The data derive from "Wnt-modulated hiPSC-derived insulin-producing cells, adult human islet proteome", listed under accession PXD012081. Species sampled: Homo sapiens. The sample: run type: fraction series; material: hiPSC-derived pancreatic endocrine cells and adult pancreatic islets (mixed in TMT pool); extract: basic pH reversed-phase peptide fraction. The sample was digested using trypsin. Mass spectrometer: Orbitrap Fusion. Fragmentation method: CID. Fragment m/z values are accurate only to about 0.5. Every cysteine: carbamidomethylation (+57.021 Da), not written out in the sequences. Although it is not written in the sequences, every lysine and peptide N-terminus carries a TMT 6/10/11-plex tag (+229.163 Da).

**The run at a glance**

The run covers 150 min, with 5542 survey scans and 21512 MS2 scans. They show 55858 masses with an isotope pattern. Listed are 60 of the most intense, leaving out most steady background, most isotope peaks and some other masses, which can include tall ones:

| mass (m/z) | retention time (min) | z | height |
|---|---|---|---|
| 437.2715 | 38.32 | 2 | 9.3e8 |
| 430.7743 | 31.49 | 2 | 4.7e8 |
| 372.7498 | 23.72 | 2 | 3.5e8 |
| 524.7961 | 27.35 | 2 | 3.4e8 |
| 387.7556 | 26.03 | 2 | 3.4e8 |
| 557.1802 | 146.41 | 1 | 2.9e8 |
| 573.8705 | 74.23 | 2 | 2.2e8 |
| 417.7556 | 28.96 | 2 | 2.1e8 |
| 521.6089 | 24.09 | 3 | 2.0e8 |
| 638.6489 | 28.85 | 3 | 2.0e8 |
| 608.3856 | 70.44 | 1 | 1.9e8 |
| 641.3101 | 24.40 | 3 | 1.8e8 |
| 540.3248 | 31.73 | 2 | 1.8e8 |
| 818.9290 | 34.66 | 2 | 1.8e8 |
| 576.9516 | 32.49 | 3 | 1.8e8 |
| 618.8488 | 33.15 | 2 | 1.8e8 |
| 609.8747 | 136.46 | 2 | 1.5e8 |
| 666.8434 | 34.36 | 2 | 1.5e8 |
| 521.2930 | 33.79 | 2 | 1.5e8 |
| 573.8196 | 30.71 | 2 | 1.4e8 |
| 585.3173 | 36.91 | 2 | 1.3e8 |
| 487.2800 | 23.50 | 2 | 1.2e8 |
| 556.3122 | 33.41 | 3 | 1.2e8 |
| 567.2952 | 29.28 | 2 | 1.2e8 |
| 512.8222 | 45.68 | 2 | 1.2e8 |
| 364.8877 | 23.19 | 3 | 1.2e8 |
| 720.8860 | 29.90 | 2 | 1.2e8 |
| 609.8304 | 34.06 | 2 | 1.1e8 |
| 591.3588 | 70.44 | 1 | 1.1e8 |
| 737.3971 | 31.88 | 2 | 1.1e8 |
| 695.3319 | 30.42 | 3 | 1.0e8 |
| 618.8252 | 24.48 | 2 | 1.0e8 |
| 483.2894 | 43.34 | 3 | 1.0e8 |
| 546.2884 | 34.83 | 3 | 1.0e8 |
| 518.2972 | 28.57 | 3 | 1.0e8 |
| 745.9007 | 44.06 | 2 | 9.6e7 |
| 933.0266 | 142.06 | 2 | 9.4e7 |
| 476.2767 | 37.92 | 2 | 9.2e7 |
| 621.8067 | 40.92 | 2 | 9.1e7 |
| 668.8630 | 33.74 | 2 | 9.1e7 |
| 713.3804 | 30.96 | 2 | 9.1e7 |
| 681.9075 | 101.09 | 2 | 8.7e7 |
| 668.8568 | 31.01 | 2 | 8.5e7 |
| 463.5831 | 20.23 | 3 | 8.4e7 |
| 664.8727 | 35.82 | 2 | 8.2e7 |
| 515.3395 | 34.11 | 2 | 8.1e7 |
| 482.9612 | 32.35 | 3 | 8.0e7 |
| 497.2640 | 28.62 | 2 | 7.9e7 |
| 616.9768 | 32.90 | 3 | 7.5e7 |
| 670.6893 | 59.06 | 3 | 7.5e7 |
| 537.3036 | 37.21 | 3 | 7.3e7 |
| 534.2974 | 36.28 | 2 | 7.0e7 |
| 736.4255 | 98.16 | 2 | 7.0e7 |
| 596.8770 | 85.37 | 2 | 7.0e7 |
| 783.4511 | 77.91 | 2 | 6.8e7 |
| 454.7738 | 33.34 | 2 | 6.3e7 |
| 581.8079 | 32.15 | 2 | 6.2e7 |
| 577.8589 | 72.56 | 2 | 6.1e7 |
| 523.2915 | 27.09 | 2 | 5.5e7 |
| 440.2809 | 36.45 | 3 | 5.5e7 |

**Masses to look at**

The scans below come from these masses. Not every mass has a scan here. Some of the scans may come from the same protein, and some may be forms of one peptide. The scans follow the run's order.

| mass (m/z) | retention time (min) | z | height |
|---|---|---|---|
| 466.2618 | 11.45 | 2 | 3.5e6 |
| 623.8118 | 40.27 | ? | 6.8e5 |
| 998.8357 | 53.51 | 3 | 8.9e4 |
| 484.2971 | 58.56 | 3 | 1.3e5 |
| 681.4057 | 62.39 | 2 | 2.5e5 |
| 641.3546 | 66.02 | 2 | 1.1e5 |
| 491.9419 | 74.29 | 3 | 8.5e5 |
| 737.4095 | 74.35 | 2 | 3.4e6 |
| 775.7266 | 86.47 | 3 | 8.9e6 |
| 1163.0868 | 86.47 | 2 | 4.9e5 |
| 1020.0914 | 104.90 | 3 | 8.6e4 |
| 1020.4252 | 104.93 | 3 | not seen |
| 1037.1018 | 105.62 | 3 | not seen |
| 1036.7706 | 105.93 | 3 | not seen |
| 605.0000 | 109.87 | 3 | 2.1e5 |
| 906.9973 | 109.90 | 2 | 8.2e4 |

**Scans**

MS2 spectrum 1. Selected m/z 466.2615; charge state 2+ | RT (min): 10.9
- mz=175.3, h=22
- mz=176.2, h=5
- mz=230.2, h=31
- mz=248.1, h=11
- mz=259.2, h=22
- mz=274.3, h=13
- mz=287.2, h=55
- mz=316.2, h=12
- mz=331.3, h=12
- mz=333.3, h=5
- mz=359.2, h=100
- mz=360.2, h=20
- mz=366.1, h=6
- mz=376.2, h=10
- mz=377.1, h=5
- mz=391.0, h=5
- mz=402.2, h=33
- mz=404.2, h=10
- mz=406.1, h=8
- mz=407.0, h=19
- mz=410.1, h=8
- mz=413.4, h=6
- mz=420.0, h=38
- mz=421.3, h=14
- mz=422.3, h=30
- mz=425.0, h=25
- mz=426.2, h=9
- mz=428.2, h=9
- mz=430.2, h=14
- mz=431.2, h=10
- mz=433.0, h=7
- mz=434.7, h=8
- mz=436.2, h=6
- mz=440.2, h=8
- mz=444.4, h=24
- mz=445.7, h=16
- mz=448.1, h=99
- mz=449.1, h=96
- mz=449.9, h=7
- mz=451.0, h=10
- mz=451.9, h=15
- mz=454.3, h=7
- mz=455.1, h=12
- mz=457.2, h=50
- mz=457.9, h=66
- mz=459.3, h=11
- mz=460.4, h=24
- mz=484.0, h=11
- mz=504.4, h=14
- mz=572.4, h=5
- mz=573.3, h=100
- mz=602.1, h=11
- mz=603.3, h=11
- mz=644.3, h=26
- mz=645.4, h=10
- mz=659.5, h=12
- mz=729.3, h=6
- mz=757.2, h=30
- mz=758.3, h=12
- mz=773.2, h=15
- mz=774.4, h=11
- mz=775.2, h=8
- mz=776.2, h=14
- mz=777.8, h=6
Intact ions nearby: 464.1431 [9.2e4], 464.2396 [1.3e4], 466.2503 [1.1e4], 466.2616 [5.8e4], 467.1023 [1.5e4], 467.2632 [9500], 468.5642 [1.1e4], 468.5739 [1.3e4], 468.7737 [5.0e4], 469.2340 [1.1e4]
Possible identities:
1) GANDGIR (weak)
2) GDQGGLR (very weak)
More than one peptide fits the precursor and some of the fragments.
Peaks accounted for (top candidate):
| m/z | ion |
|---|---|
| 175.3 | y1 |
| 460.4 | y4 |
| 287.2 | b1 |
| 644.3 | b5 |
| 454.3 | b3-H2O |
| 259.2 | a1 |
| 729.3 | a6 |
| 457.2 | p-H2O++ |

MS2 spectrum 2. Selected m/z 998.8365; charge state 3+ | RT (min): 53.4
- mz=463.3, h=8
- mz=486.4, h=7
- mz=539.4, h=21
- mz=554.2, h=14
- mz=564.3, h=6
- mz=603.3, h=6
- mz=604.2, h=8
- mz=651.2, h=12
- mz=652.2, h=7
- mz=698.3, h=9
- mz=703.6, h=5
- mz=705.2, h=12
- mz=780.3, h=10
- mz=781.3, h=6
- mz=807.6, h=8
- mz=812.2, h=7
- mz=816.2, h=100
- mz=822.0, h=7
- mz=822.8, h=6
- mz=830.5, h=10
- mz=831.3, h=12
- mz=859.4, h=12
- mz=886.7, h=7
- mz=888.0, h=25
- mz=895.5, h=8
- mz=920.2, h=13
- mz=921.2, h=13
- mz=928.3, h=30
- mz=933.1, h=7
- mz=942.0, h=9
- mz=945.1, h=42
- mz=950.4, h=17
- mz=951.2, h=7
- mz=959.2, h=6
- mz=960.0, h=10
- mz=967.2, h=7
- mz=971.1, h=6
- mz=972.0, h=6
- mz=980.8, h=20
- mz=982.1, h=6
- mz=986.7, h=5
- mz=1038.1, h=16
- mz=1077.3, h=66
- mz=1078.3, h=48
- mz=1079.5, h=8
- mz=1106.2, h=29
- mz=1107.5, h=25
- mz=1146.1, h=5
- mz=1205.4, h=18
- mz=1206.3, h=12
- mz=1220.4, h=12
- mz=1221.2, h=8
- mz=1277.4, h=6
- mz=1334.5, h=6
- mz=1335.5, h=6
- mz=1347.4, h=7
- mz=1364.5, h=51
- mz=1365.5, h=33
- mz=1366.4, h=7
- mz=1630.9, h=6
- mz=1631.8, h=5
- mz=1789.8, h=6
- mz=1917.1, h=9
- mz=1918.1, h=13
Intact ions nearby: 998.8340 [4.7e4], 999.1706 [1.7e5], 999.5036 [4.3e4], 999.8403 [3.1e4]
Possible identities:
1) DTSATSQSVNGSPQAEQPSLESTSK (very strong)
From: Zinc finger C3HC-type protein 1 (ZC3HC1, Q86WB0)
Peaks accounted for:
| m/z | ion |
|---|---|
| 463.3 | y2 |
| 564.3 | y3 |
| 651.2 | y4 |
| 780.3 | y5 |
| 1077.3 | y8 |
| 539.4 | y8++ |
| 1205.4 | y9 |
| 603.3 | y9++ |
| 1334.5 | y10 |
| 1630.9 | y13 |
| 816.2 | y13++ |
| 859.4 | y14++ |
| 888.0 | y15++ |
| 945.1 | y16++ |
| 1038.1 | y18++ |
| 604.2 | b4 |
| 705.2 | b5 |
| 920.2 | b7 |
| 1106.2 | b9 |
| 1220.4 | b10 |
| 1277.4 | b11 |
| 1364.5 | b12 |
| 831.3 | b15++ |
| 1789.8 | b16 |
| 895.5 | b16++ |
| 959.2 | b17++ |
| 1347.4 | b12-NH3 |
| 950.4 | b17-H2O++ |
| 781.3 | y5 13C |
| 1078.3 | y8 13C |
| 1206.3 | y9 13C |
| 1221.2 | b10 13C |
| 1335.5 | y10 13C |
| 1365.5 | b12 13C |
| 1631.8 | y13 13C |

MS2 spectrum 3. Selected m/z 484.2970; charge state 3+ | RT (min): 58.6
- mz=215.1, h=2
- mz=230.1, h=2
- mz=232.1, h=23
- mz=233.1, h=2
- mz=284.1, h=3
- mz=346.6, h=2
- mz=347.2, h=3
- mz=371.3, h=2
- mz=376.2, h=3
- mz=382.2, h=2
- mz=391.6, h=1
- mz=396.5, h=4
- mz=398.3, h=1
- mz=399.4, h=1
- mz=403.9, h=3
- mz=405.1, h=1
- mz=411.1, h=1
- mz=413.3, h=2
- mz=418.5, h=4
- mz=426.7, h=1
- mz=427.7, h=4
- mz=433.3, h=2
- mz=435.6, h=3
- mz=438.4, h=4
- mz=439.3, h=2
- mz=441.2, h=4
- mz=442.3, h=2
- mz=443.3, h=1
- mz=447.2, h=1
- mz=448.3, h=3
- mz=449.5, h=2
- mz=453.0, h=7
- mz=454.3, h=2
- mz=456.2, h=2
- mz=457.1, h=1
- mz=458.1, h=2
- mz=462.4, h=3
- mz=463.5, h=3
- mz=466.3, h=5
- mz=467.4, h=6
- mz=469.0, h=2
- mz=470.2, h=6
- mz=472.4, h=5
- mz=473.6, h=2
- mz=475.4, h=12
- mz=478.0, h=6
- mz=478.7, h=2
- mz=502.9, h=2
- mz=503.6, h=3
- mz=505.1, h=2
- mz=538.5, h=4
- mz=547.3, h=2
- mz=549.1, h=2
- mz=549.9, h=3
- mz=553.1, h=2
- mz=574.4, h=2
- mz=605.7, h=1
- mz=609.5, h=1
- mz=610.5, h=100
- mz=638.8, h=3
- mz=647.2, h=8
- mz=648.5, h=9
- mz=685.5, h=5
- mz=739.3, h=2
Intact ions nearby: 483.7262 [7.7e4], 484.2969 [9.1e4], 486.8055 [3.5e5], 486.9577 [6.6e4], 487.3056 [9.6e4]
Possible identities:
1) KGFITVDGR (strong)
From: Laminin subunit alpha-1 (LAMA1, P25391)
Peaks accounted for:
| m/z | ion |
|---|---|
| 232.1 | y2 |
| 347.2 | y3 |
| 610.5 | b7++ |

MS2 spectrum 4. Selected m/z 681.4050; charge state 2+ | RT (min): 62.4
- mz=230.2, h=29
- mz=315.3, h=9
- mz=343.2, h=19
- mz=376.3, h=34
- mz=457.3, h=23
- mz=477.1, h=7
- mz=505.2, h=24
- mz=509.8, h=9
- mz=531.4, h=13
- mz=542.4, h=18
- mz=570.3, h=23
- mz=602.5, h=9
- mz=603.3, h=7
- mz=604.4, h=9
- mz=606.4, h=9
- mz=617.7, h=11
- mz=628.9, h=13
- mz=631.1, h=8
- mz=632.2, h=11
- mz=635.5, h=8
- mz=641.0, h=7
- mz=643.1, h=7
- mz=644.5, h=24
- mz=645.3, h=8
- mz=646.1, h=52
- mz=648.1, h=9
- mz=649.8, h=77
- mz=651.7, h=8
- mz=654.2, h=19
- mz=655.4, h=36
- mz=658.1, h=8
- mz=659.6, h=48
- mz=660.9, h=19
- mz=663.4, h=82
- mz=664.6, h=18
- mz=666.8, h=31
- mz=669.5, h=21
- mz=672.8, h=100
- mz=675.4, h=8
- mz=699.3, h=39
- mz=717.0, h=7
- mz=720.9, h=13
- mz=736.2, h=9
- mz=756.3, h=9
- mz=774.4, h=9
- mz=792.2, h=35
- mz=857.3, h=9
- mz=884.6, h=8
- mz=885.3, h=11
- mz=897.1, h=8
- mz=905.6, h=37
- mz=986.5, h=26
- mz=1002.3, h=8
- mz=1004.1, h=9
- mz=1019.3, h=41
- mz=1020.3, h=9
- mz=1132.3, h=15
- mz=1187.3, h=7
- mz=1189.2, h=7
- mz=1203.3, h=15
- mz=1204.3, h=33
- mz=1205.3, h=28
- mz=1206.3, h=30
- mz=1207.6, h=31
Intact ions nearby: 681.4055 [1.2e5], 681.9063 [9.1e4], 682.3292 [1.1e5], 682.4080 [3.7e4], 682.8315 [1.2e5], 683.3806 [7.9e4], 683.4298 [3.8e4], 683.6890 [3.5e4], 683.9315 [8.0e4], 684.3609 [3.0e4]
Possible identities:
1) LNIEGTEK (very strong)
From: Disintegrin and metalloproteinase domain-containing protein 22 (ADAM22, Q9P0K1)
Peaks accounted for:
| m/z | ion |
|---|---|
| 376.3 | y1 |
| 505.2 | y2 |
| 606.4 | y3 |
| 663.4 | y4 |
| 792.2 | y5 |
| 905.6 | y6 |
| 1019.3 | y7 |
| 343.2 | b1 |
| 457.3 | b2 |
| 570.3 | b3 |
| 699.3 | b4 |
| 756.3 | b5 |
| 857.3 | b6 |
| 986.5 | b7 |
| 774.4 | y5-H2O |
| 315.3 | a1 |
| 542.4 | a3 |
| 672.8 | p-H2O++ |
| 1020.3 | y7 13C |

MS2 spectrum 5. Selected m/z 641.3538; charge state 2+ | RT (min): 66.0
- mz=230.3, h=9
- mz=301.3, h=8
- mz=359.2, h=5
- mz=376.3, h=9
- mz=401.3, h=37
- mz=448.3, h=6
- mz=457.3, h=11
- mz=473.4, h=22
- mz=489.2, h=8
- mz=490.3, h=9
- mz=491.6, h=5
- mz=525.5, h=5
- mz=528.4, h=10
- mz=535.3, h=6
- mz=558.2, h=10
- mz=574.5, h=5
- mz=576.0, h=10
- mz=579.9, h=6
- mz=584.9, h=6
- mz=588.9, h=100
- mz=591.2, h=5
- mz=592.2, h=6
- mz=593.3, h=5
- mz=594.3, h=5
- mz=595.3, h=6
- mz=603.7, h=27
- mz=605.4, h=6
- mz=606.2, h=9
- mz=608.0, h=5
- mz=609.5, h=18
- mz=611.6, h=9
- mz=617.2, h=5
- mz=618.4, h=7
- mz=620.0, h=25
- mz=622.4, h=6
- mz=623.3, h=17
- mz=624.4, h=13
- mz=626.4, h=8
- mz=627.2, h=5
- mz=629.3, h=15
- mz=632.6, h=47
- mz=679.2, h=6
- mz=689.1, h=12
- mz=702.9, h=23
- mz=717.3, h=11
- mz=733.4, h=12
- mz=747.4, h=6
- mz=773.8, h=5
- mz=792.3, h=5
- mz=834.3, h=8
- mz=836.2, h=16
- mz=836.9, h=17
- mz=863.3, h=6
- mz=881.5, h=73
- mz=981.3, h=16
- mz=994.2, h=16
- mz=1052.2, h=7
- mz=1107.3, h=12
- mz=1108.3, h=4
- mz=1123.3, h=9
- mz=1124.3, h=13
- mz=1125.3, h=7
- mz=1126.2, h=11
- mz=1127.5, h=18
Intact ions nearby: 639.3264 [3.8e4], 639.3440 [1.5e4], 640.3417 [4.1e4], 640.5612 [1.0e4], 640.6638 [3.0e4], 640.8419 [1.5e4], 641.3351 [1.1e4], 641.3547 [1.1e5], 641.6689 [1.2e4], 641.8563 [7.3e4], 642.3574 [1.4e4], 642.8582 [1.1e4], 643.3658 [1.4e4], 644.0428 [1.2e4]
Possible identities:
1) AFSSGSDLIR (very strong)
From: Zinc finger protein 667 (ZNF667, Q5HYK9) (or a close relative)
Peaks accounted for:
| m/z | ion |
|---|---|
| 401.3 | y3 |
| 747.4 | y7 |
| 834.3 | y8 |
| 981.3 | y9 |
| 301.3 | b1 |
| 448.3 | b2 |
| 535.3 | b3 |
| 622.4 | b4 |
| 679.2 | b5 |
| 881.5 | b7 |
| 863.3 | b7-H2O |
| 632.6 | p-H2O++ |

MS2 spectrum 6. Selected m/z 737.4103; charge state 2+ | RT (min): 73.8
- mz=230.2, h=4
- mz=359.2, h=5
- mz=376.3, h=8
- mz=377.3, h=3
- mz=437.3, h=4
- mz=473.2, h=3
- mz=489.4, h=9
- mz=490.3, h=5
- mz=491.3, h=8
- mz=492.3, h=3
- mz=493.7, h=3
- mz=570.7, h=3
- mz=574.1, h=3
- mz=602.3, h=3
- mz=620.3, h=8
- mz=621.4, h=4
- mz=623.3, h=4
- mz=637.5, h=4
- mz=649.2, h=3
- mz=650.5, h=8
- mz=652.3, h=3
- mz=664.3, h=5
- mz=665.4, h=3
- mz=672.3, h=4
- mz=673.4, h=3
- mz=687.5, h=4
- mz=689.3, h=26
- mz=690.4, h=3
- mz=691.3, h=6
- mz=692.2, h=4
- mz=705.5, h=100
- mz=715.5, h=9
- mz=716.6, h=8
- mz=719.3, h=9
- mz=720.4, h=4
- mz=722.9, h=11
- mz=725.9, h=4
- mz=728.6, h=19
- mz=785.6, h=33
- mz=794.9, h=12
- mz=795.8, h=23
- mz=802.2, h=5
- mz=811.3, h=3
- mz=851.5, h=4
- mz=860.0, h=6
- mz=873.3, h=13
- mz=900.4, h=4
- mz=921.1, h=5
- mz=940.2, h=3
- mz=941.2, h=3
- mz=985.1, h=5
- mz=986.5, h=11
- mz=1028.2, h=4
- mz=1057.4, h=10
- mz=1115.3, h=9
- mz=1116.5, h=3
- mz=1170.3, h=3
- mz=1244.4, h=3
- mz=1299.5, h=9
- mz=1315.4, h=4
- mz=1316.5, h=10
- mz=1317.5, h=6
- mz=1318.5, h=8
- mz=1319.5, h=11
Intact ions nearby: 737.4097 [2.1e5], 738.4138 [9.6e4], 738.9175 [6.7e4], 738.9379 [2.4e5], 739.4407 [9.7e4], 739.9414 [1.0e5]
Possible identities:
1) ESQDLAIAIER (very strong)
From: Laminin subunit alpha-1 (LAMA1, P25391)
Peaks accounted for:
| m/z | ion |
|---|---|
| 785.6 | y7 |
| 900.4 | y8 |
| 1115.3 | y10 |
| 359.2 | b1 |
| 574.1 | b3 |
| 689.3 | b4 |
| 802.2 | b5 |
| 873.3 | b6 |
| 986.5 | b7 |
| 1057.4 | b8 |
| 1299.5 | b10 |
| 728.6 | p-H2O++ |
| 690.4 | b4 13C |
| 1116.5 | y10 13C |

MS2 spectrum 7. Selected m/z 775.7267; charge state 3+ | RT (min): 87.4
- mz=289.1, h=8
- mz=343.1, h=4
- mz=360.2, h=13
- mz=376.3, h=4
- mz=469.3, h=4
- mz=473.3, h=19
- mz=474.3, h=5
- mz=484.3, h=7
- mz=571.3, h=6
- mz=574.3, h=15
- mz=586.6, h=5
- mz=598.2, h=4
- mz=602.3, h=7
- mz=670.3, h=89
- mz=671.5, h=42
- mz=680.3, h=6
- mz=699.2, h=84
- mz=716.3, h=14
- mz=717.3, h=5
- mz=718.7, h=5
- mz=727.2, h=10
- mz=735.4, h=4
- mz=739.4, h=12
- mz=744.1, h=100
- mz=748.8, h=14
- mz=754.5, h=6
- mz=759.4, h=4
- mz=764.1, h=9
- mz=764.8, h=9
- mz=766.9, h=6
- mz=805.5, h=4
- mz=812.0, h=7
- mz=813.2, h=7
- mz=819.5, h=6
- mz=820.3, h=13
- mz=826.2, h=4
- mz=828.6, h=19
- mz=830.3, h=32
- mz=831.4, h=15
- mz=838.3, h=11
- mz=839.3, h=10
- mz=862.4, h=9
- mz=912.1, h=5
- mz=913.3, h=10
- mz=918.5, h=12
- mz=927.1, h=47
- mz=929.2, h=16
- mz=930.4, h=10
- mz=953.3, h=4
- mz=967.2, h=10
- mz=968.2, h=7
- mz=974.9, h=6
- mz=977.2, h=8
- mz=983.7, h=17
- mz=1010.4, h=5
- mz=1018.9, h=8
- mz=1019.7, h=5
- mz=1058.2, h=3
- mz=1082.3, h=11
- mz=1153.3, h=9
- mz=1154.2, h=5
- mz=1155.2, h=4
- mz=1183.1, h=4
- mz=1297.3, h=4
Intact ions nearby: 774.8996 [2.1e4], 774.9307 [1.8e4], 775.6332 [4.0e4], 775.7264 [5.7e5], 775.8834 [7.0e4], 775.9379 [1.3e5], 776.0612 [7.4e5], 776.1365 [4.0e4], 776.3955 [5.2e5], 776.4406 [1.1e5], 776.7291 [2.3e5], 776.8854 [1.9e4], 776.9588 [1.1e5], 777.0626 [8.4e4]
Possible identities:
1) INNVPAEGENEVNNELANR (very strong)
From: CYFIP-related Rac1 interactor B (CYRIB, Q9NUQ9)
Peaks accounted for:
| m/z | ion |
|---|---|
| 289.1 | y2 |
| 360.2 | y3 |
| 473.3 | y4 |
| 602.3 | y5 |
| 716.3 | y6 |
| 830.3 | y7 |
| 929.2 | y8 |
| 1058.2 | y9 |
| 586.6 | y10++ |
| 744.1 | y13++ |
| 828.6 | y15++ |
| 343.1 | b1 |
| 571.3 | b3 |
| 670.3 | b4 |
| 838.3 | b6 |
| 967.2 | b7 |
| 1153.3 | b9 |
| 699.2 | b11++ |
| 748.8 | b12++ |
| 805.5 | b13++ |
| 862.4 | b14++ |
| 927.1 | b15++ |
| 983.7 | b16++ |
| 1018.9 | b17++ |
| 813.2 | y7-NH3 |
| 820.3 | b6-H2O |
| 739.4 | b12-H2O++ or a5 |
| 474.3 | y4 13C |
| 671.5 | b4 13C |
| 717.3 | y6 13C |
| 831.4 | y7 13C |
| 930.4 | y8 13C |
| 968.2 | b7 13C |
| 1154.2 | b9 13C |

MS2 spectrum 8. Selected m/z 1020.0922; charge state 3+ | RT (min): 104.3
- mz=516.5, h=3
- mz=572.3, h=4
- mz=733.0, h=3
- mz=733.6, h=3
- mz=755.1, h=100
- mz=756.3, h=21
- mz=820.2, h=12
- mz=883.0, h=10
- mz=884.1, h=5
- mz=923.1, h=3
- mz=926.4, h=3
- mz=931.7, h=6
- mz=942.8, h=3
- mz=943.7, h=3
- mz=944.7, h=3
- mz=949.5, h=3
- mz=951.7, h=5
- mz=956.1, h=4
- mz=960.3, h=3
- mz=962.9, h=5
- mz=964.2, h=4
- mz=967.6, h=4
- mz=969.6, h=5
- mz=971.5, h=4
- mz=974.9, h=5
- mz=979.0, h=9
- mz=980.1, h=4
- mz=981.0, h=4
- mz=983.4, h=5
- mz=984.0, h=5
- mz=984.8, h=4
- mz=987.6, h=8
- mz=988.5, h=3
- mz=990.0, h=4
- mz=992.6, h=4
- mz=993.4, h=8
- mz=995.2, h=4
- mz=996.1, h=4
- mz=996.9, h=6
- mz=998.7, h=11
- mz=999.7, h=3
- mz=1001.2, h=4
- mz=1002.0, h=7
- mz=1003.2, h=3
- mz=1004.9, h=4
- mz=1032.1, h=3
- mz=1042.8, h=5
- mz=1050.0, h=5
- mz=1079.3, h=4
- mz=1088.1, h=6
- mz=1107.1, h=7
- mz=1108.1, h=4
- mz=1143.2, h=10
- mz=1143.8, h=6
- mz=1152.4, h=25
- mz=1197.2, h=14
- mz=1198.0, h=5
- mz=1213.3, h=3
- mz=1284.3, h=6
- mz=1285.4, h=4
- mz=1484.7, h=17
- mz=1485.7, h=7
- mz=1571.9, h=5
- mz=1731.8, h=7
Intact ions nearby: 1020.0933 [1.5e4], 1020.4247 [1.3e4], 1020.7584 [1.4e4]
Possible identities:
1) TGSCCGPTFSSLSCGGGCLQPCCYR (strong)
Peaks accounted for:
| m/z | ion |
|---|---|
| 755.1 | y5 |
| 883.0 | y6 |
| 1213.3 | y9 |
| 1004.9 | y17++ |
| 1197.2 | b9 |
| 1284.3 | b10 |
| 1484.7 | b12 |
| 951.7 | b17++ |
| 1152.4 | b20++ |
| 1143.2 | b20-H2O++ |
| 756.3 | y5 13C |
| 884.1 | y6 13C |
| 1198.0 | b9 13C |
| 1285.4 | b10 13C |
| 1485.7 | b12 13C |

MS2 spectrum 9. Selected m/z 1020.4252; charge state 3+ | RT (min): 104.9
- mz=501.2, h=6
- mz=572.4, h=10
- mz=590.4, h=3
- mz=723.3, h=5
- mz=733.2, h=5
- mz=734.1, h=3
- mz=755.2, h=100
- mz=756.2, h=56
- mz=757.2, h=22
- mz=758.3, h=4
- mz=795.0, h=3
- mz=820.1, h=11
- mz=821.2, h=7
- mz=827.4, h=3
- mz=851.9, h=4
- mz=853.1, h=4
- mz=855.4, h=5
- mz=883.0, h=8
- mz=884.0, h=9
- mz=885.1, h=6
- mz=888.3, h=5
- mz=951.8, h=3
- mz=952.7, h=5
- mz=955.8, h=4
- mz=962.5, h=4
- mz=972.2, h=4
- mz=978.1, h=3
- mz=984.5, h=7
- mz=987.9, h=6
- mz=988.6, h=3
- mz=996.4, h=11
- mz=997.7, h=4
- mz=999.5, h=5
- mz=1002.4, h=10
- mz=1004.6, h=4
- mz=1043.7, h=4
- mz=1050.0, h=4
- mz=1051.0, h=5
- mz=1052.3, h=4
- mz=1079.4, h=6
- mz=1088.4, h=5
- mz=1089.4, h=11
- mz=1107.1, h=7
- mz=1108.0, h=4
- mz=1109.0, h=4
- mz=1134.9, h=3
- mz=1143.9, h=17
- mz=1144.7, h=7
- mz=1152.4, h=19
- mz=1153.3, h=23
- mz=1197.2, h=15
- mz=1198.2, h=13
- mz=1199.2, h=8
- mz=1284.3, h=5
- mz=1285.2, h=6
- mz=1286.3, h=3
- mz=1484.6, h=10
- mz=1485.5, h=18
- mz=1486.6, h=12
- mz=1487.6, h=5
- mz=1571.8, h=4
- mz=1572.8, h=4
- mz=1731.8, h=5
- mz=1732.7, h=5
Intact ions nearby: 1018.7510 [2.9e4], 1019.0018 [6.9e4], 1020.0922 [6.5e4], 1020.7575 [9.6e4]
Possible identities:
1) TGSCCGPTFSSLSCGGGCLQPCCYR isolated at M+1 (strong)
Peaks accounted for:
| m/z | ion |
|---|---|
| 755.2 | y5 |
| 996.4 | y7 |
| 1484.6 | b12 |
| 1571.8 | b13 |
| 1731.8 | b14 |
| 951.8 | b17++ |
| 1088.4 | b19++ |
| 1152.4 | b20++ |
| 1079.4 | b19-H2O++ |
| 1143.9 | b20-H2O++ or b20-NH3++ |
| 756.2 | y5 13C |
| 1572.8 | b13 13C |
| 1732.7 | b14 13C |

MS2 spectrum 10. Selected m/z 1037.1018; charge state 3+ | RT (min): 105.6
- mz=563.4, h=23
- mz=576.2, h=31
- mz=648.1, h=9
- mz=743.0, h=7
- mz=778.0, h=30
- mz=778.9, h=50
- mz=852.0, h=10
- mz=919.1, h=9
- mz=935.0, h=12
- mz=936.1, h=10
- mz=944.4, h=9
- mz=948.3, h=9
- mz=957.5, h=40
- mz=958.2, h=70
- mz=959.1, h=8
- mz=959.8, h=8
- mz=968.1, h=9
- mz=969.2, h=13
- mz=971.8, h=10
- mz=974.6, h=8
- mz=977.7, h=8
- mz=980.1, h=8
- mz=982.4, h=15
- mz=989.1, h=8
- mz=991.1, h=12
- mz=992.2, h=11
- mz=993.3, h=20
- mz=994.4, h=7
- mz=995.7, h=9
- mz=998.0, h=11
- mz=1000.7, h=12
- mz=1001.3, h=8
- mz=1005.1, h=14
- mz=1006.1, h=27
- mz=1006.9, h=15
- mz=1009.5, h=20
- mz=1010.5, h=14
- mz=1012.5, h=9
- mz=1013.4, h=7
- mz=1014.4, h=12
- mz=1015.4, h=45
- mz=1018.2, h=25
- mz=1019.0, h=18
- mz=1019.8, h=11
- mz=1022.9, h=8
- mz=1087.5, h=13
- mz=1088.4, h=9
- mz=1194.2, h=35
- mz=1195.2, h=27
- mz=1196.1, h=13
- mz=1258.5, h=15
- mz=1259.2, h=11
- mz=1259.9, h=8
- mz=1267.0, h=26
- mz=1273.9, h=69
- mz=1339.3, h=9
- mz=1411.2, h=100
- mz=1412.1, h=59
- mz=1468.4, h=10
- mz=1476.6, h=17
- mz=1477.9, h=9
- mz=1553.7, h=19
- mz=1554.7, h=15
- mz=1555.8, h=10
Possible identities:
1) ACDQCSLGYRDFPDCVPCDCDLR isolated at M+1 (very weak)
From: Laminin subunit alpha-1 (LAMA1, P25391), if the peptide is right
Peaks accounted for:
| m/z | ion |
|---|---|
| 563.4 | y4 |
| 1553.7 | y12 |
| 1022.9 | y16++ |
| 1267.0 | y20++ |
| 576.2 | b3 |
| 852.0 | b12++ |
| 958.2 | b14++ |
| 1087.5 | b16++ |
| 1273.9 | b19++ |
| 1411.2 | b21++ |
| 1194.2 | y19-H2O++ or y9 |
| 1554.7 | y12 13C |

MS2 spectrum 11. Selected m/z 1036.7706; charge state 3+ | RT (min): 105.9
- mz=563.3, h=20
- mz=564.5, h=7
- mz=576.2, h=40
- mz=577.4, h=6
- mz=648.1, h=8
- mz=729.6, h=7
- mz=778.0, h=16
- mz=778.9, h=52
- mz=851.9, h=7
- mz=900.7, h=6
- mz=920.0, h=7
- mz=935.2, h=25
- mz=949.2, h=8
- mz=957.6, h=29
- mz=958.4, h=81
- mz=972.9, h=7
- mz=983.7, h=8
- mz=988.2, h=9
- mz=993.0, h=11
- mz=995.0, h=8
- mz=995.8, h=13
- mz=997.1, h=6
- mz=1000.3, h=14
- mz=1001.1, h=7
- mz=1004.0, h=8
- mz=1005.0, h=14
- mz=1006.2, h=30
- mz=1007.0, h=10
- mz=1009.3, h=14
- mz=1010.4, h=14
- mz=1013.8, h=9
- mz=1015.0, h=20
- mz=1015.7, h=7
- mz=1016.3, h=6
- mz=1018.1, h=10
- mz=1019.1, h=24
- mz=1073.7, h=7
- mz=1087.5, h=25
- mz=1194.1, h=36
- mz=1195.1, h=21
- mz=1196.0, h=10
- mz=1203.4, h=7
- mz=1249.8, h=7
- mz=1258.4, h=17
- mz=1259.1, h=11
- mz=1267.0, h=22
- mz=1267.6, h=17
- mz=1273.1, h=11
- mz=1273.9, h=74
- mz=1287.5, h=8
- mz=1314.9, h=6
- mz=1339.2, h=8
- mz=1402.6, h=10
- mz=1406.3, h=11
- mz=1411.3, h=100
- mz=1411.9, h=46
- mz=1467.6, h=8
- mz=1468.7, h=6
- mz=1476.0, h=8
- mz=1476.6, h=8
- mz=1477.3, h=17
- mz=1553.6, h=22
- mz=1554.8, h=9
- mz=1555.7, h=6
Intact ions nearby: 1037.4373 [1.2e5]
Possible identities:
1) ACDQCSLGYRDFPDCVPCDCDLR (strong)
From: Laminin subunit alpha-1 (LAMA1, P25391)
Peaks accounted for:
| m/z | ion |
|---|---|
| 563.3 | y4 |
| 935.2 | y7 |
| 1406.3 | y11 |
| 1553.6 | y12 |
| 1267.0 | y20++ |
| 576.2 | b3 |
| 851.9 | b12++ |
| 958.4 | b14++ |
| 1087.5 | b16++ |
| 1273.9 | b19++ |
| 1411.3 | b21++ |
| 1467.6 | b22++ |
| 1016.3 | y8-H2O |
| 1194.1 | y9 or y19-H2O++ |
| 564.5 | y4 13C |
| 577.4 | b3 13C |
| 1554.8 | y12 13C |

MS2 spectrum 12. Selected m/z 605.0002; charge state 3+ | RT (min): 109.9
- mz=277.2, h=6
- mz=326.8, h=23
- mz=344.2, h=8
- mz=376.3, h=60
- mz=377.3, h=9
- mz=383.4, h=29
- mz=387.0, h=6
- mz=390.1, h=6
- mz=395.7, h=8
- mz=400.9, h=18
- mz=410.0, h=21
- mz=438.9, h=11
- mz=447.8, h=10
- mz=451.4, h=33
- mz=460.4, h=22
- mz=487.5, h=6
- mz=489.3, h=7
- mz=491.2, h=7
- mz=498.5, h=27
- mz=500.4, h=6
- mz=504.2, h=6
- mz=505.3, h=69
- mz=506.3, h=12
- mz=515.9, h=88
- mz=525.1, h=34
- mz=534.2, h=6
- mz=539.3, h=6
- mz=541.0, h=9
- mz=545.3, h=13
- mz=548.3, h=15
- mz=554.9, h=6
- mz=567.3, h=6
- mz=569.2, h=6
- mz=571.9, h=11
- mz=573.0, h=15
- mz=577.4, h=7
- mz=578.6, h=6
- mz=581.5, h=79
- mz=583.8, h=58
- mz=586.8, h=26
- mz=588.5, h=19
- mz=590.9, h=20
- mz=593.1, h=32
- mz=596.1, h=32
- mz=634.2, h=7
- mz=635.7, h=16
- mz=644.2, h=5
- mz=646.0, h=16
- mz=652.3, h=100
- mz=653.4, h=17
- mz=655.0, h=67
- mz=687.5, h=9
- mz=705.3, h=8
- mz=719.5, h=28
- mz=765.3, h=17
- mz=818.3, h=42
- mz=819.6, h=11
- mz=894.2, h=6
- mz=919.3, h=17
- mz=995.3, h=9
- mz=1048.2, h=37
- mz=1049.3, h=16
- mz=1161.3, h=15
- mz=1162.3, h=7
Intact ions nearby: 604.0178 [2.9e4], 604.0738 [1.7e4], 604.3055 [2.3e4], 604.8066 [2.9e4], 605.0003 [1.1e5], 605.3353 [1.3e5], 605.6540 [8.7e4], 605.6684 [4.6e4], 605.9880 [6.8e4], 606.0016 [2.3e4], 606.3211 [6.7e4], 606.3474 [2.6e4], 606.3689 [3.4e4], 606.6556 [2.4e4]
Possible identities:
1) LQM(+15.99)SITEIM(+15.99)EK (very strong)
From: Laminin subunit alpha-1 (LAMA1, P25391)
Peaks accounted for:
| m/z | ion |
|---|---|
| 376.3 | y1 |
| 505.3 | y2 |
| 652.3 | y3 |
| 326.8 | y3++ |
| 765.3 | y4 |
| 383.4 | y4++ |
| 894.2 | y5 |
| 447.8 | y5++ |
| 995.3 | y6 |
| 498.5 | y6++ |
| 554.9 | y7++ |
| 705.3 | b4 |
| 818.3 | b5 |
| 410.0 | b5++ |
| 919.3 | b6 |
| 460.4 | b6++ |
| 525.1 | b7++ |
| 581.5 | b8++ |
| 655.0 | b9++ |
| 719.5 | b10++ |
| 634.2 | y3-H2O |
| 438.9 | y5-H2O++ |
| 489.3 | y6-H2O++ |
| 451.4 | b6-H2O++ |
| 515.9 | b7-H2O++ |
| 377.3 | y1 13C |
| 506.3 | y2 13C |
| 653.4 | y3 13C |

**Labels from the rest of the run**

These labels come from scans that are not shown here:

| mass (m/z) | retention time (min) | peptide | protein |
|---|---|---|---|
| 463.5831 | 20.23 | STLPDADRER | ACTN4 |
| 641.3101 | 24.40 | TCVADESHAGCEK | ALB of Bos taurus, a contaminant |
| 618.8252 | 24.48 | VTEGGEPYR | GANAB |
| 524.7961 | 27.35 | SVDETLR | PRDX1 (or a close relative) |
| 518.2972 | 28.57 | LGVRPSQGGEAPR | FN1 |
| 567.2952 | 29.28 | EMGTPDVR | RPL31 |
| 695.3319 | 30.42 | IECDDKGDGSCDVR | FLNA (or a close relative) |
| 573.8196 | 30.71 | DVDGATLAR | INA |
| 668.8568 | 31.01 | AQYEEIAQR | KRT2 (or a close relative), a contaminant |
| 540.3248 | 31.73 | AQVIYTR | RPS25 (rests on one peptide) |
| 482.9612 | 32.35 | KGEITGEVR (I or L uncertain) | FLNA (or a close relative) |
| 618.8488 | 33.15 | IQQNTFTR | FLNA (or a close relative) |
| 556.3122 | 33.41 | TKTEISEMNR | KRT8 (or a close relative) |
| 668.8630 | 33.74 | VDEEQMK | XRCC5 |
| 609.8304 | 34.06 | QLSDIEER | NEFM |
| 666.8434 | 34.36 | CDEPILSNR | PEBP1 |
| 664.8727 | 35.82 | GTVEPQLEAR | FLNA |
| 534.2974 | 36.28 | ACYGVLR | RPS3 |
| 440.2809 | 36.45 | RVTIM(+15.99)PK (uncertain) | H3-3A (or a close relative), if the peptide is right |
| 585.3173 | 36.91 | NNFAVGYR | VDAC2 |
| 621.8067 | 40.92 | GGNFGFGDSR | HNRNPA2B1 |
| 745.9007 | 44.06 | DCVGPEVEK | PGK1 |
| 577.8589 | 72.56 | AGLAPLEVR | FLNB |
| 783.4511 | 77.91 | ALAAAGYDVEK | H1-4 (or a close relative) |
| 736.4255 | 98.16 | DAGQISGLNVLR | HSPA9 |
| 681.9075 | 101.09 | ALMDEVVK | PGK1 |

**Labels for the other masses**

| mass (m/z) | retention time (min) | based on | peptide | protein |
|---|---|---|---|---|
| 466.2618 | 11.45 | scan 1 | GANDGIR (only a guess) | - |
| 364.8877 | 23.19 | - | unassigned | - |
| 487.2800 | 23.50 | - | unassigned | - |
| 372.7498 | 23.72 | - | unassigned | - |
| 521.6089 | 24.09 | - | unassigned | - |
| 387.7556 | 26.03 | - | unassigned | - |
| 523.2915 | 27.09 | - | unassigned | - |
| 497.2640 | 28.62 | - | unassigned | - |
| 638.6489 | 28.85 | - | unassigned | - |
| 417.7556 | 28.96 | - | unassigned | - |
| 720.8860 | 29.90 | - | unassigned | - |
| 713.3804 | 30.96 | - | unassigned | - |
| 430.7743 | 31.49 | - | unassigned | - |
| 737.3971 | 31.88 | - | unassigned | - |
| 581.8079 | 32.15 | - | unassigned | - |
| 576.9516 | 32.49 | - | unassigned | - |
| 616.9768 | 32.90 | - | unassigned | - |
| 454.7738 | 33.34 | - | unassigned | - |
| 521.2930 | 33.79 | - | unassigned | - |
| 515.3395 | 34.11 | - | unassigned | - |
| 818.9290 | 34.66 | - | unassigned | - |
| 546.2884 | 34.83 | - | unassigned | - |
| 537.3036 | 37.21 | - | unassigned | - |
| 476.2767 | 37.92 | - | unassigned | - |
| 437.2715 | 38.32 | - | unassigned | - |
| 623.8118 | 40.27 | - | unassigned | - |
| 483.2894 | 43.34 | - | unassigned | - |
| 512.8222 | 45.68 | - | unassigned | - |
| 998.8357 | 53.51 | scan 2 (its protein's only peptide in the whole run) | DTSATSQSVNGSPQAEQPSLESTSK | ZC3HC1 (rests on one peptide) |
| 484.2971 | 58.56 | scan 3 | KGFITVDGR | LAMA1 |
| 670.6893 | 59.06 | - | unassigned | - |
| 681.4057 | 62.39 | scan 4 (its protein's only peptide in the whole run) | LNIEGTEK | ADAM22 (rests on one peptide) |
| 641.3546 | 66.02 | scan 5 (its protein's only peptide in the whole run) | AFSSGSDLIR | ZNF667 (or a close relative) (rests on one peptide) |
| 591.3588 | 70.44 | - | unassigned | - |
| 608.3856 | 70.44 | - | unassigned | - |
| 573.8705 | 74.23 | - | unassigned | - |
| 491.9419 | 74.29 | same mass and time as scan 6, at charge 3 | ESQDLAIAIER | LAMA1 |
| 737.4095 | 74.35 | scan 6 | ESQDLAIAIER | LAMA1 |
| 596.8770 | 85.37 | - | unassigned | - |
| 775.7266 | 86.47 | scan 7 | INNVPAEGENEVNNELANR | CYRIB |
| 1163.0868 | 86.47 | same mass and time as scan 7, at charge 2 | INNVPAEGENEVNNELANR | CYRIB |
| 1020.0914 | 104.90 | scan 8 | TGSCCGPTFSSLSCGGGCLQPCCYR | - |
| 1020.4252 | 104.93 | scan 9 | TGSCCGPTFSSLSCGGGCLQPCCYR isolated at M+1 | - |
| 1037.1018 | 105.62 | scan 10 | ACDQCSLGYRDFPDCVPCDCDLR isolated at M+1 (only a guess) | LAMA1, if the peptide is right |
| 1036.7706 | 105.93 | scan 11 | ACDQCSLGYRDFPDCVPCDCDLR | LAMA1 |
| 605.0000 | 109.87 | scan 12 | LQM(+15.99)SITEIM(+15.99)EK | LAMA1 |
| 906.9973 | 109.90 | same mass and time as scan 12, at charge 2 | LQM(+15.99)SITEIM(+15.99)EK | LAMA1 |
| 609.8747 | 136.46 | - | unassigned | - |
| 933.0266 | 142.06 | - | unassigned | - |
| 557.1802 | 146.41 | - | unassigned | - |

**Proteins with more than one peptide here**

- Scans 3, 6, 11 and 12: 4 peptides of Laminin subunit alpha-1 (LAMA1, P25391). These scans cover residues 1073-1095, 1653-1674 and 2808-2816 of its 3075 residues. Scan 10 may belong here too.